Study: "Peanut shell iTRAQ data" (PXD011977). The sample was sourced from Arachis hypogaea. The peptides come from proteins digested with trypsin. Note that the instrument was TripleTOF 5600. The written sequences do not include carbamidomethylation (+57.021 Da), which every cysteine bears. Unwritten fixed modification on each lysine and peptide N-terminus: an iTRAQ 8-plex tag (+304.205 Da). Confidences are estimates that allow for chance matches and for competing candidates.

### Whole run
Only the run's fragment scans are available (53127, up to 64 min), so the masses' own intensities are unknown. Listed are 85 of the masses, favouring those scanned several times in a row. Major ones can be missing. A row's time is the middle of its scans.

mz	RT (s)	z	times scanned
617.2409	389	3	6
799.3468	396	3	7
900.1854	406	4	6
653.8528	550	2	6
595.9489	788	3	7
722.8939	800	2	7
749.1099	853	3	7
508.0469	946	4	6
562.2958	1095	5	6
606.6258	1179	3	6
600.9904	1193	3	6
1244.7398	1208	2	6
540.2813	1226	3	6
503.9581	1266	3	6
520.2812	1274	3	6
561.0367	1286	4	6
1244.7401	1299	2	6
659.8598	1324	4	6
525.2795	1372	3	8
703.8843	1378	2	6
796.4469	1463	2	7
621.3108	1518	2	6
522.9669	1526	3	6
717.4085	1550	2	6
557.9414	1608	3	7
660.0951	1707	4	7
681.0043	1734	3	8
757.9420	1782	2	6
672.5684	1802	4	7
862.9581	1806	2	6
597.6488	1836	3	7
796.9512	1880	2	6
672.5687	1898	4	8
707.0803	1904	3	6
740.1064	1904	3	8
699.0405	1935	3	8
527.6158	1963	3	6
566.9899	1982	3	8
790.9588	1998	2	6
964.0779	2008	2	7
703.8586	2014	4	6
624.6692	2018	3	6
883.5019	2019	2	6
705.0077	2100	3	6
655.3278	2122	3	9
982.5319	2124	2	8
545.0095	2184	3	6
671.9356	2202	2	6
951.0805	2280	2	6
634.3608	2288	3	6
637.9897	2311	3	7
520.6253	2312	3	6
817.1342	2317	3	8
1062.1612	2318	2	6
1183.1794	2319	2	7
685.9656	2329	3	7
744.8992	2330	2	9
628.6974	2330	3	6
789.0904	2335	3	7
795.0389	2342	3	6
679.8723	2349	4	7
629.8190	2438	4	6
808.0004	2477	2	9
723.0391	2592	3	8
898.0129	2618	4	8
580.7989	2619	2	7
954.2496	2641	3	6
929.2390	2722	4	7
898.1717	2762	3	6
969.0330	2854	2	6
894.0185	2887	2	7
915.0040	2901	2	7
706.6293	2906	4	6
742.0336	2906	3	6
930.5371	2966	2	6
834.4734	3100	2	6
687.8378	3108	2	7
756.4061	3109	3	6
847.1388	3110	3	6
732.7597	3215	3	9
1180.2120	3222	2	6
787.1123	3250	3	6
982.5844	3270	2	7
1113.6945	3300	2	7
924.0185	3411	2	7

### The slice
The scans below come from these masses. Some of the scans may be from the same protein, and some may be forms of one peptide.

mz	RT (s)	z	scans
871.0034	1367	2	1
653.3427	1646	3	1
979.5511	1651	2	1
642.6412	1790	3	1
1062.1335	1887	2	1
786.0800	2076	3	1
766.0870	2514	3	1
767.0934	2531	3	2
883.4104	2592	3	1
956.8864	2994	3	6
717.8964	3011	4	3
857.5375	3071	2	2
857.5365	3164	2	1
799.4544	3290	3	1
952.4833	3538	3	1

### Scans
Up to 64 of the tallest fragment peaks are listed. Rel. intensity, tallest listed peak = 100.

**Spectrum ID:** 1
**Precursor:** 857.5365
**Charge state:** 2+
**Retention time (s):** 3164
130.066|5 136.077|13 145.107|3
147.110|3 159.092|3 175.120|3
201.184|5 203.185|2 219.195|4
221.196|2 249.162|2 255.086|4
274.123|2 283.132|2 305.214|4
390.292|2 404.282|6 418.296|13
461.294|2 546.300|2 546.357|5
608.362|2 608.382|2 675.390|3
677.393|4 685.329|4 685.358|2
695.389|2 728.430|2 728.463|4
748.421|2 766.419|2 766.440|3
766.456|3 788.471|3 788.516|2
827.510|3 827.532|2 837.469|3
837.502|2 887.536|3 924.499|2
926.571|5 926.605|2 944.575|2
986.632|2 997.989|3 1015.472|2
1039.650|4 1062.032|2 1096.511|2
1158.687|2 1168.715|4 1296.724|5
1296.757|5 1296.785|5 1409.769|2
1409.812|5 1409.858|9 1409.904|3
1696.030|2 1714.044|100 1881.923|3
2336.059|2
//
Peak assignments:
175.120  y1+ +R
728.430  y8+
827.510  y9+ +V
926.571  y10+ +V
1039.650  y11+ +I
1168.715  y12+ +E
1296.757  y13+ +Q
418.296  b1+ +L
546.357  b2+ +Q
675.390  b3+ +E
788.471  b4+ +I
887.536  b5+ +V
986.632  b6+ +V
1409.812  b12-NH3+
390.292  a1+
1714.044  precursor+
305.214  cleaved tag
Interpretation: LQEIVVGAAAVAIR
ID confidence: confident
Not ruled out: none in contention

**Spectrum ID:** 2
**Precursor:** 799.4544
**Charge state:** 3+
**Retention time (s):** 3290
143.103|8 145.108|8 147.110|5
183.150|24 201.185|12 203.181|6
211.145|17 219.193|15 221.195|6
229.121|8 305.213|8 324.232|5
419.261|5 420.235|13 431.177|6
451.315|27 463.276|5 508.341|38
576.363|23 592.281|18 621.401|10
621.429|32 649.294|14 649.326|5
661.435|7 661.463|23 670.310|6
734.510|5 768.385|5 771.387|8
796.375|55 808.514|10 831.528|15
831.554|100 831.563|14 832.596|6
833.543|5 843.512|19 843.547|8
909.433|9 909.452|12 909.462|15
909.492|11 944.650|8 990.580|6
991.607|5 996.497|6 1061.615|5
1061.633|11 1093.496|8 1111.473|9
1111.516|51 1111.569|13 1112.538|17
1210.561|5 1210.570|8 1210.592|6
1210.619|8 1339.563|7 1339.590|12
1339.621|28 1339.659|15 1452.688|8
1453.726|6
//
Peak assignments:
451.315  y1+ +K
508.341  y2+ +G
621.429  y3+ +I
734.510  y4+ +I
831.563  y5+ +P
944.650  y6+ +L
420.235  b1+ +D
592.281  b3+ +GD
796.375  b5+ +GF
909.462  b6+ +L
996.497  b7+ +S
1111.516  b8+ +D
1210.592  b9+ +V
1339.621  b10+ +E
1452.688  b11+ +L
1093.496  b8-H2O+
768.385  a5+
431.177  SDVE internal
305.213  cleaved tag
Interpretation: DGDGFLSDVELLPIIGK
ID confidence: confident
Not ruled out: none in contention

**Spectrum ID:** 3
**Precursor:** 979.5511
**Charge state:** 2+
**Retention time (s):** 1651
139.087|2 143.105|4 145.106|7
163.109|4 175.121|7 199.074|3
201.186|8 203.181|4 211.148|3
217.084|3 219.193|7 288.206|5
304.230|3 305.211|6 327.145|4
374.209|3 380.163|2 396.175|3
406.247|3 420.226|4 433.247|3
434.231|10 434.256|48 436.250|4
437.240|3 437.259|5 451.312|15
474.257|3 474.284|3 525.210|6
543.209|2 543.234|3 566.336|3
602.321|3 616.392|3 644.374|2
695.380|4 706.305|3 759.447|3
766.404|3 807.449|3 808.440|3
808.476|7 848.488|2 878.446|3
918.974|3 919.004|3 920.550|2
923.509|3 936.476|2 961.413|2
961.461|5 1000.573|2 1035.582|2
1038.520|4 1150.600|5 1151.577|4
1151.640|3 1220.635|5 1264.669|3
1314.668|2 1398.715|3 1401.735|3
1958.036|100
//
Peak assignments:
451.312  y1+ +K
566.336  y2+ +D
695.380  y3+ +E
808.476  y4+ +L
923.509  y5+ +D
1038.520  y6+ +D
1314.668  y8+ +YI
434.256  b1+ +E
807.449  b4+ +PLY
920.550  b5+ +I
1035.582  b6+ +D
1150.600  b7+ +D
616.392  a3+
374.209  PLY internal
602.321  PLYID internal
305.211  cleaved tag
Interpretation: EPLYIDDLEDK
ID confidence: confident
Not ruled out: none in contention

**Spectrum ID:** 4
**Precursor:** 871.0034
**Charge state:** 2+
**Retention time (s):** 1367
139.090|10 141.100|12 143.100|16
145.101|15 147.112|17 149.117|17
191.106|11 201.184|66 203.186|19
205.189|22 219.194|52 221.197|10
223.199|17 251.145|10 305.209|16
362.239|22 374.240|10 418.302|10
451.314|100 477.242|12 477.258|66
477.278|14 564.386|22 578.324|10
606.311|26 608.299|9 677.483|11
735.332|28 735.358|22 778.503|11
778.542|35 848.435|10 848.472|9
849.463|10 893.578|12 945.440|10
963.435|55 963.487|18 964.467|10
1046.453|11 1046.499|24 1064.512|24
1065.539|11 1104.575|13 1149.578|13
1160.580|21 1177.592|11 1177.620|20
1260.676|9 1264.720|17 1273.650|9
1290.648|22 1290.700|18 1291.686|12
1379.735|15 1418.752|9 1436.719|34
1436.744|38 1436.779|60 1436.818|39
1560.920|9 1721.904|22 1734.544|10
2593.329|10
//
Peak assignments:
451.314  y1+ +K
677.483  y3+ +LI
778.542  y4+ +T
893.578  y5+ +D
1264.720  y8+ +EEL
1379.735  y9+ +D
362.239  b1+ +G
477.258  b2+ +D
606.311  b3+ +E
735.358  b4+ +E
848.435  b5+ +L
1064.512  b7+ +DT
1177.592  b8+ +L
1290.648  b9+ +I
945.440  b6-H2O+
1046.499  b7-H2O+
Interpretation: GDEELDTLIK
ID confidence: confident
Not ruled out: none in contention

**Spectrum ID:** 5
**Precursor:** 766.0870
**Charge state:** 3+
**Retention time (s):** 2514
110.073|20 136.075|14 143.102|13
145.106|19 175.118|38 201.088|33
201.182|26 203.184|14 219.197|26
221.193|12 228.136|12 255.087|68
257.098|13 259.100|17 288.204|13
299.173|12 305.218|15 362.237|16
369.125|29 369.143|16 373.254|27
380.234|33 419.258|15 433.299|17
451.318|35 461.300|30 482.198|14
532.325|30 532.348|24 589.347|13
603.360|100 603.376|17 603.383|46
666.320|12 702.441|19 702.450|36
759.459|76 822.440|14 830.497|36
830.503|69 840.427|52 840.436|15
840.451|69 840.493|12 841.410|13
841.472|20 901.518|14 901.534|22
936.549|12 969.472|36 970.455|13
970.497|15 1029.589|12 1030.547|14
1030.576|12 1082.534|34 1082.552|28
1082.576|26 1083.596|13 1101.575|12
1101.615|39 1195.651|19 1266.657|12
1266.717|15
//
Peak assignments:
175.118  y1+ +R
373.254  y3+ +VV
840.436  y8+
969.472  y9+ +E
1082.552  y10+ +L
1195.651  y11+ +I
1266.657  y12+ +A
362.237  b1+ +G
461.300  b2+ +V
603.376  b4+ +AA
702.441  b5+ +V
759.459  b6+ +G
830.503  b7+ +A
901.534  b8+ +A
1030.576  b9+ +E
1101.615  b10+ +A
1083.596  b10-H2O+
433.299  a2+
110.073  H immonium
Interpretation: GVAAVGAAEAILEGGHTDVVR
ID confidence: confident
Not ruled out: none in contention

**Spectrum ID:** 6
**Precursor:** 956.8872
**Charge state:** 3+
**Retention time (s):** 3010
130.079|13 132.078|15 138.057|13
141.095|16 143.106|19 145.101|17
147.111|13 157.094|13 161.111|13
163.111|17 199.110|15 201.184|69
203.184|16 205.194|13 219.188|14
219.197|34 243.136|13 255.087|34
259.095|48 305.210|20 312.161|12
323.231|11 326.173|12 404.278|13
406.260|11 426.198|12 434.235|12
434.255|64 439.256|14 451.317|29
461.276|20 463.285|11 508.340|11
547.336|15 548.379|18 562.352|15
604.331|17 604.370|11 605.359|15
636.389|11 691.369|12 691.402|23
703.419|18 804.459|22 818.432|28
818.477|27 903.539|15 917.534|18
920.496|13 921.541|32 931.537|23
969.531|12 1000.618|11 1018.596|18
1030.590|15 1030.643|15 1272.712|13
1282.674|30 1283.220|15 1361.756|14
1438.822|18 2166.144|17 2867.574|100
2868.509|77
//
Peak assignments:
451.317  y1+ +K
508.340  y2+ +G
636.389  y4+ +GA
921.541  y6+ +RE
461.276  y6++
691.402  y10++
1438.822  y11+ +G
969.531  y16++
2166.144  y18+ +DL
434.255  b1+ +E
547.336  b2+ +L
604.370  b3+ +G
703.419  b4+ +V
931.537  b6+ +DL
1030.590  b7+ +V
1272.712  b9+ +IE
562.352  y3-NH3+
903.539  y6-H2O+
406.260  a1+
305.210  cleaved tag
Interpretation: ELGVDLVIEGTGVFVDREGAGK
ID confidence: confident
Not ruled out: none in contention

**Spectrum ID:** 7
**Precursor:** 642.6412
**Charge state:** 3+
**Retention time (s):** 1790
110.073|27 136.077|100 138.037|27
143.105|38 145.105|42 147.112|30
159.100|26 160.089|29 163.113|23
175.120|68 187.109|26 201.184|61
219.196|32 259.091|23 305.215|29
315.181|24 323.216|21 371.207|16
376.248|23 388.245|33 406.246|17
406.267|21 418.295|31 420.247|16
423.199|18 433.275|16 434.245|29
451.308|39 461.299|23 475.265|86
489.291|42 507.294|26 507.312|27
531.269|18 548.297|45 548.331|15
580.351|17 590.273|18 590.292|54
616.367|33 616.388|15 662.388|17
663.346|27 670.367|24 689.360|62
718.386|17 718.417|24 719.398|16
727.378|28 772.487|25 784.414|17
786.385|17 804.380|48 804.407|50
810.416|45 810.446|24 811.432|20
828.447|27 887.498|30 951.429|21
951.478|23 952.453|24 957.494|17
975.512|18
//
Peak assignments:
175.120  y1+ +R
475.265  y4+ +SNV
590.292  y5+ +D
689.360  y6+ +V
804.380  y7+ +D
406.267  b1+ +T
507.312  b2+ +T
670.367  b3+ +Y
828.447  b5+ +GT
975.512  b6+ +F
371.207  y3-NH3+
786.385  y7-H2O+
489.291  b2-H2O+
957.494  b6-H2O+
136.077  Y immonium
305.215  cleaved tag
Interpretation: TTYGTFFDVDSNVR
ID confidence: confident
Not ruled out: none in contention

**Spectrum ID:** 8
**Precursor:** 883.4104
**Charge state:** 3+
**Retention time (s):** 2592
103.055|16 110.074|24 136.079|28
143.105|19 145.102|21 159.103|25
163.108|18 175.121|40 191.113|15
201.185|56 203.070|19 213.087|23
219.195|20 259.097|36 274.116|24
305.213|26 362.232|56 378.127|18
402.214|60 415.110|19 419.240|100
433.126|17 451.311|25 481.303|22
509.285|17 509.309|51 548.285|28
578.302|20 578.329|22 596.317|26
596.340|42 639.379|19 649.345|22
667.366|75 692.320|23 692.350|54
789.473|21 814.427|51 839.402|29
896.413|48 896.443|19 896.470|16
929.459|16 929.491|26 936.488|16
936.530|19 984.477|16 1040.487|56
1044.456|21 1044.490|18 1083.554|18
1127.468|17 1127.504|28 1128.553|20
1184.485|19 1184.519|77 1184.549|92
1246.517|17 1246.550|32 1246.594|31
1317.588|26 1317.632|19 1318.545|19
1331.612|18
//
Peak assignments:
175.121  y1+ +R
419.240  y3+ +PF
548.285  y4+ +E
839.402  y7+ +FGS
896.413  y8+ +G
1040.487  y10+ +GS
1127.504  y11+ +S
1184.519  y12+ +G
1331.612  y13+ +F
362.232  b1+ +G
509.309  b2+ +F
596.340  b3+ +S
667.366  b4+ +A
814.427  b5+ +F
929.459  b6+ +D
1044.490  b7+ +D
1246.550  b9+ +SD
1317.588  b10+ +A
402.214  y3-NH3+
578.329  b3-H2O+
481.303  a2+
639.379  a4+
378.127  FDD internal
305.213  cleaved tag
Interpretation: GFSAFDDSDAFGSGSGFGSEPFR
ID confidence: confident
Not ruled out: none in contention

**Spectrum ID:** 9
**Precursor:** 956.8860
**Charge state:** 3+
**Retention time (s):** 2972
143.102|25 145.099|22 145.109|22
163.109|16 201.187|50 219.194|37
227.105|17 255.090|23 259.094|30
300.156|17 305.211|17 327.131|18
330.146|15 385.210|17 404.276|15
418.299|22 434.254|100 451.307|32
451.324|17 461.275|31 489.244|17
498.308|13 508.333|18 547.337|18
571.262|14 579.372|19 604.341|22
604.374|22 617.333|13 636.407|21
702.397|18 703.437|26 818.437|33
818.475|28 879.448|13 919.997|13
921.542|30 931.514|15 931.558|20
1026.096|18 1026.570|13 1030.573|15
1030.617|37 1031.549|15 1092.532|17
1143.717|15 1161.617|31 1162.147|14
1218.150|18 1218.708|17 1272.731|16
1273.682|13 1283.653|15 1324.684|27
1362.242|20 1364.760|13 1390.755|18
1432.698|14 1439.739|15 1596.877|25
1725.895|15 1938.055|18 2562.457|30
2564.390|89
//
Same precursor as scan 6. Recurring here: that scan's b1+, b2+, b6+, b9+, y1+, y2+, y6+ and y6++.
Peak assignments:
451.324  y1+ +K
508.333  y2+ +G
579.372  y3+ +A
636.407  y4+ +G
921.542  y6+ +RE
461.275  y6++
1596.877  y13+
1725.895  y14+ +E
919.997  y15++ +I
1938.055  y16+ +V
1026.096  y17++ +L
1161.617  y20++ +GVD
434.254  b1+ +E
547.337  b2+ +L
703.437  b4+ +GV
931.558  b6+ +DL
1030.617  b7+ +V
1272.731  b9+ +IE
1364.760  y10-NH3+
300.156  IEG internal
385.210  LGVD internal
305.211  cleaved tag
Interpretation: ELGVDLVIEGTGVFVDREGAGK
ID confidence: confident
Not ruled out: none in contention

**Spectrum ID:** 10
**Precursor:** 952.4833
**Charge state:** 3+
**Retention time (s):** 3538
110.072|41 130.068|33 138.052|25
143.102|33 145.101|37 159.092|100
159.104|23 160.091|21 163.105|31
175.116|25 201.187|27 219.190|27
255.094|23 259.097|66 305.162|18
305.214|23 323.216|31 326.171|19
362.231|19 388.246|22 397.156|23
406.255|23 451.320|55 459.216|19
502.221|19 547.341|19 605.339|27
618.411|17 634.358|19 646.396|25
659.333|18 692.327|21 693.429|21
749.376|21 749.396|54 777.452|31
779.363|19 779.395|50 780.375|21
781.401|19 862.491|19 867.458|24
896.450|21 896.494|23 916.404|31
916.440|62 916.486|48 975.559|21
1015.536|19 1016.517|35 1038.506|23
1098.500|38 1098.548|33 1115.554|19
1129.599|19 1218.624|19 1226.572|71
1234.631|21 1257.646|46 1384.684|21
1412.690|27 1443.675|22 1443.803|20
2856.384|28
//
Peak assignments:
175.116  y1+ +R
779.395  y6+
916.440  y7+ +H
1257.646  y10+ +ELV
406.255  b1+ +T
749.396  b4+ +VED
896.450  b5+ +F
1226.572  b8+ +SDQ
1412.690  b9+ +W
305.162  y2-NH3+
110.072  H immonium
159.092  W immonium
305.214  cleaved tag
Interpretation: TVEDFSDQWWELVHSSPWFR
ID confidence: fairly confident
Not ruled out: none in contention

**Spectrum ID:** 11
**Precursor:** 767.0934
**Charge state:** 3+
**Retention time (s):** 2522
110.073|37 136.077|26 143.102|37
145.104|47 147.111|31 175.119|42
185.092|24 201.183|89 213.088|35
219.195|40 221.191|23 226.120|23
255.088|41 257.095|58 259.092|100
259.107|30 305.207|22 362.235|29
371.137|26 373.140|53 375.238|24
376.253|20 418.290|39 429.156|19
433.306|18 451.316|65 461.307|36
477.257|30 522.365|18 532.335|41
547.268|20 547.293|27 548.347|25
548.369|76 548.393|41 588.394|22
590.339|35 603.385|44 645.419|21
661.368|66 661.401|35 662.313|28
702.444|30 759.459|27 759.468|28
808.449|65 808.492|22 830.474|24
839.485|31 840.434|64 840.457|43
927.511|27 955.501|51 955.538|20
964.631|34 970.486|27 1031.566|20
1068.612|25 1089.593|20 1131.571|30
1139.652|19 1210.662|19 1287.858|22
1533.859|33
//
Peak assignments:
175.119  y1+ +R
840.434  y8+
362.235  b1+ +G
461.307  b2+ +V
532.335  b3+ +A
603.385  b4+ +A
702.444  b5+ +V
759.468  b6+ +G
433.306  a2+
110.073  H immonium
Interpretation: GVAAVGAAEAILEGGHTDVVR selected as M+3
ID confidence: fairly confident
Not ruled out: none in contention

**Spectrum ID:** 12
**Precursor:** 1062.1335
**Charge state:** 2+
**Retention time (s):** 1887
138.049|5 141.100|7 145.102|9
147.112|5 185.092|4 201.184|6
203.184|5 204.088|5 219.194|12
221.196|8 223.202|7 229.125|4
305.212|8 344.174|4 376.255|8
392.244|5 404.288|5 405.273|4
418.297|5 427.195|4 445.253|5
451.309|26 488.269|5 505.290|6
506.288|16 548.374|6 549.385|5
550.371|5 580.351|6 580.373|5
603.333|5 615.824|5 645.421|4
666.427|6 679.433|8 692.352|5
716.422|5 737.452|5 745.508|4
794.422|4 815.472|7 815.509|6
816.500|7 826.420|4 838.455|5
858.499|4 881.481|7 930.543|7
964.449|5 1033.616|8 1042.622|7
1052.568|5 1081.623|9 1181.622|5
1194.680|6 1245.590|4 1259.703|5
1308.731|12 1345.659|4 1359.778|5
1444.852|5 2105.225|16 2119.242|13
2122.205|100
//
Peak assignments:
580.351  y2+ +EK
679.433  y3+ +V
881.481  y5+ +SD
1081.623  y7+ +SL
1194.680  y8+ +I
1308.731  y9+ +N
392.244  b1+ +S
506.288  b2+ +N
603.333  b3+ +P
716.422  b4+ +L
815.509  b5+ +V
1042.622  b7+ +NI
488.269  b2-H2O+
305.212  cleaved tag
Interpretation: SNPLVNISLSDVEK
ID confidence: confident
Not ruled out: none in contention

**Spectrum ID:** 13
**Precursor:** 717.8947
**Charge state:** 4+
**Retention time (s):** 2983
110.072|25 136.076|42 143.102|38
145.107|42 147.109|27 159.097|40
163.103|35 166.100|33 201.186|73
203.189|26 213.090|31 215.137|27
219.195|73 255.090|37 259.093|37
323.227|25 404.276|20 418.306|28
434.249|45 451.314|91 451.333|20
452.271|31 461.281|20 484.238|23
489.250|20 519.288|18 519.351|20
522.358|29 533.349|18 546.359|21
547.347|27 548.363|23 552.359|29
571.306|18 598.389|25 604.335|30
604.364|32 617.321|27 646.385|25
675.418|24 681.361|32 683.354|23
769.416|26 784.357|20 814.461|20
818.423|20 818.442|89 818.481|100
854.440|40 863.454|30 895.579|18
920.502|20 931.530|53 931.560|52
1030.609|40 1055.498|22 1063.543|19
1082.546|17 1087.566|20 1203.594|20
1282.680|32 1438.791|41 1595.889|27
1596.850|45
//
The same neutral mass as scan 9, in a different charge state and at about the same time. The peaks in common include that scan's b1+, b2+, b7+, y1+, y6++ and y13+.
Peak assignments:
451.314  y1+ +K
461.281  y6++
1438.791  y11+
1596.850  y13+ +GT
863.454  y14++ +E
434.249  b1+ +E
547.347  b2+ +L
604.364  b3+ +G
818.442  b5+ +VD
931.530  b6+ +L
1030.609  b7+ +V
452.271  y6-H2O++
854.440  y14-H2O++
519.351  a2+
Interpretation: ELGVDLVIEGTGVFVDREGAGK
ID confidence: confident
Not ruled out: none in contention

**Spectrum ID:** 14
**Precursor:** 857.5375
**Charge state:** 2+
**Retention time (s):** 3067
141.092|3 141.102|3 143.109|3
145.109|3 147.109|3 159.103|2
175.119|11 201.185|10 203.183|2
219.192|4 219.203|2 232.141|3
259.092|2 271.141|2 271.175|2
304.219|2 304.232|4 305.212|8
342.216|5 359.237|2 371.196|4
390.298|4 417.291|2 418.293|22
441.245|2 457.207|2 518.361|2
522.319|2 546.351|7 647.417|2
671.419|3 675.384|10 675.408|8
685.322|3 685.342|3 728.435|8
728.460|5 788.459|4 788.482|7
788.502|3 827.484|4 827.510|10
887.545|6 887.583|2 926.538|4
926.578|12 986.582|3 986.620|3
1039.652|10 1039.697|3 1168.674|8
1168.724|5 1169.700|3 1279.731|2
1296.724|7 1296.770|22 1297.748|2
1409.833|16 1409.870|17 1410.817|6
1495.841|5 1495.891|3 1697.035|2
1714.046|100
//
The same precursor as scan 1, but 2 min earlier. Shared peaks include scan 1's b6+, y1+, y8+, y9+, y10+, y11+, y12+ and y13+.
Peak assignments:
175.119  y1+ +R
359.237  y3+ +AI
671.419  y7+
728.435  y8+ +G
827.510  y9+ +V
926.578  y10+ +V
1039.652  y11+ +I
1168.724  y12+ +E
1296.770  y13+ +Q
418.293  b1+ +L
546.351  b2+ +Q
675.408  b3+ +E
788.482  b4+ +I
887.545  b5+ +V
986.620  b6+ +V
271.175  y2-NH3+
342.216  y3-NH3+
1279.731  y13-NH3+
1168.674  b9-NH3+
1409.833  b12-NH3+
390.298  a1+
518.361  a2+
1714.046  precursor+
271.141  GAAA internal
305.212  cleaved tag
Interpretation: LQEIVVGAAAVAIR
ID confidence: confident
Not ruled out: none in contention

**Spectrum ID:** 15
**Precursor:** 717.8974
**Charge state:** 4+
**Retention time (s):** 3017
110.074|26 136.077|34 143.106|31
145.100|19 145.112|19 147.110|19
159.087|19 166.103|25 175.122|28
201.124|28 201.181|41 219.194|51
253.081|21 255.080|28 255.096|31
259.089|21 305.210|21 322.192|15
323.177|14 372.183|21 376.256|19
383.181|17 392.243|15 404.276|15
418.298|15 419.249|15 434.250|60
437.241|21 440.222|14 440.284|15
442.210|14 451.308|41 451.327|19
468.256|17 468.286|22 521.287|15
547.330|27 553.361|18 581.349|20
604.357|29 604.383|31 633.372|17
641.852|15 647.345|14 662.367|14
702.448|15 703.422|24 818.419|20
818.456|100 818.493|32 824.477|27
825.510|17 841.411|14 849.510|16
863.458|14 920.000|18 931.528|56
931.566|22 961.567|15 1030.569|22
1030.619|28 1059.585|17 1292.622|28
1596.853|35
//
Same precursor as scan 13. The peaks in common include that scan's b1+, b3+, b5+, b6+, b7+, y1+, y13+ and y14++.
Peak assignments:
451.308  y1+ +K
641.852  y9++
1596.853  y13+
863.458  y14++ +E
920.000  y15++ +I
434.250  b1+ +E
547.330  b2+ +L
604.357  b3+ +G
703.422  b4+ +V
818.456  b5+ +D
931.528  b6+ +L
1030.619  b7+ +V
305.210  cleaved tag
Interpretation: ELGVDLVIEGTGVFVDREGAGK
ID confidence: fairly confident
Not ruled out: none in contention

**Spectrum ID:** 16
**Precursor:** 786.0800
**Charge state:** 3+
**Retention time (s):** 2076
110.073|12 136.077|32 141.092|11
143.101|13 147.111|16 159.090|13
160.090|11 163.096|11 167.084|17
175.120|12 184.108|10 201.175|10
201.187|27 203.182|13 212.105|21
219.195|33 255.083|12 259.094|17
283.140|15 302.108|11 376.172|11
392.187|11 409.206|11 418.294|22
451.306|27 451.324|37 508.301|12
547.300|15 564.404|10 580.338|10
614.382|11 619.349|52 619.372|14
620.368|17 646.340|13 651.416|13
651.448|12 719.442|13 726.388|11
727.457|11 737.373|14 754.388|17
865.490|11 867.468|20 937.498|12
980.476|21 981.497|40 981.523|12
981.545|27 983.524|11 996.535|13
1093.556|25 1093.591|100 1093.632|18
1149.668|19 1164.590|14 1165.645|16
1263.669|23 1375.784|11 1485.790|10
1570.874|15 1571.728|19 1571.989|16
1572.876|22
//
Peak assignments:
175.120  y1+ +R
619.349  y5+
865.490  y7+ +FV
996.535  y8+ +M
1093.591  y9+ +P
547.300  y9++
754.388  b5+
867.468  b6+ +L
981.523  b7+ +N
1263.669  b10+ +PNA
392.187  y3-NH3+
283.140  PNA internal
376.172  PMF internal
136.077  Y immonium
Interpretation: SSSSTLNPNAPMFVPLAYR
ID confidence: fairly confident
Not ruled out: none in contention

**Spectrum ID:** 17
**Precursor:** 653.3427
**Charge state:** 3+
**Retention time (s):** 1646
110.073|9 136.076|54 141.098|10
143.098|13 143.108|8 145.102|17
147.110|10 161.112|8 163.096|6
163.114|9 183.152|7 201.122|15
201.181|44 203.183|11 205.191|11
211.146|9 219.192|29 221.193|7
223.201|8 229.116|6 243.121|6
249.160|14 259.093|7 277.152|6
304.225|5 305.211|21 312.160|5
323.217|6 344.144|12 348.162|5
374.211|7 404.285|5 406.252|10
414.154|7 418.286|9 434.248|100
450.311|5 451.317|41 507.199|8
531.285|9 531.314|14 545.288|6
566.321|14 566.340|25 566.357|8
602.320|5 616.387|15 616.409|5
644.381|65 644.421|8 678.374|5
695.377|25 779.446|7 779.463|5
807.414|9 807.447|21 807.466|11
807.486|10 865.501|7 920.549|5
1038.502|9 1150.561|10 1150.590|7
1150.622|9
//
The same neutral mass as scan 3, in a different charge state and at about the same time. Recurring here: scan 3's b1+, b4+, b5+, b7+, y1+, y2+, y3+ and y6+.
Peak assignments:
451.317  y1+ +K
566.340  y2+ +D
695.377  y3+ +E
1038.502  y6+ +DDL
434.248  b1+ +E
531.314  b2+ +P
644.381  b3+ +L
807.447  b4+ +Y
920.549  b5+ +I
1150.590  b7+ +DD
678.374  y3-NH3+
406.252  a1+
616.387  a3+
201.122  ID-CO internal
229.116  ID internal
277.152  LY internal
344.144  IDD internal
136.076  Y immonium
305.211  cleaved tag
Interpretation: EPLYIDDLEDK
ID confidence: confident
Not ruled out: none in contention

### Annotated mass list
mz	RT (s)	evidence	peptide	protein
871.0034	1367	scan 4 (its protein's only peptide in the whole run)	GDEELDTLIK	Histone H2A (A0A445EFC5) (rests on one peptide)
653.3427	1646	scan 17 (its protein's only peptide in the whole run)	EPLYIDDLEDK	Pre-rRNA-processing protein TSR2 homolog (A0A445CIT1) (rests on one peptide)
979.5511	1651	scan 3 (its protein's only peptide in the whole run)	EPLYIDDLEDK	Pre-rRNA-processing protein TSR2 homolog (A0A445CIT1) (rests on one peptide)
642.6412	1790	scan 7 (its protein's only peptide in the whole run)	TTYGTFFDVDSNVR	Uncharacterized protein (A0A445BU92) (rests on one peptide)
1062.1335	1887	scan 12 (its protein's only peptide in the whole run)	SNPLVNISLSDVEK	Actin-related protein 7 (A0A445BZ10) (rests on one peptide)
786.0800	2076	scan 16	SSSSTLNPNAPMFVPLAYR	Uncharacterized protein (A0A445C4Y2)
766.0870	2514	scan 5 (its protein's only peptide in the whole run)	GVAAVGAAEAILEGGHTDVVR	Uncharacterized protein (A0A444YIF0) (rests on one peptide)
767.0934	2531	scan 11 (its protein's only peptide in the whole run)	GVAAVGAAEAILEGGHTDVVR selected as M+3	Uncharacterized protein (A0A444YIF0) (rests on one peptide)
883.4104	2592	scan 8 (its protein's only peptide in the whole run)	GFSAFDDSDAFGSGSGFGSEPFR	Uncharacterized protein (A0A445CW74) (rests on one peptide)
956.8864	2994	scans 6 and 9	ELGVDLVIEGTGVFVDREGAGK	Glyceraldehyde-3-phosphate dehydrogenase (F8UX79)
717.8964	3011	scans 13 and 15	ELGVDLVIEGTGVFVDREGAGK	Glyceraldehyde-3-phosphate dehydrogenase (F8UX79)
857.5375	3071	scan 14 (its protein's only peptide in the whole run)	LQEIVVGAAAVAIR	Uncharacterized protein (A0A445DBY4) (rests on one peptide)
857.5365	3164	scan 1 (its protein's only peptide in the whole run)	LQEIVVGAAAVAIR	Uncharacterized protein (A0A445DBY4) (rests on one peptide)
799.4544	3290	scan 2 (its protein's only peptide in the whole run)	DGDGFLSDVELLPIIGK	Calumenin (A0A444XUA9) (rests on one peptide)
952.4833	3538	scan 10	TVEDFSDQWWELVHSSPWFR	Uncharacterized protein (A0A445C4Y2)

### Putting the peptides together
- Scans 10 and 16: 2 peptides of Uncharacterized protein (Ahy_A07g031789, A0A445C4Y2). These scans cover residues 9-47 of its 137 residues.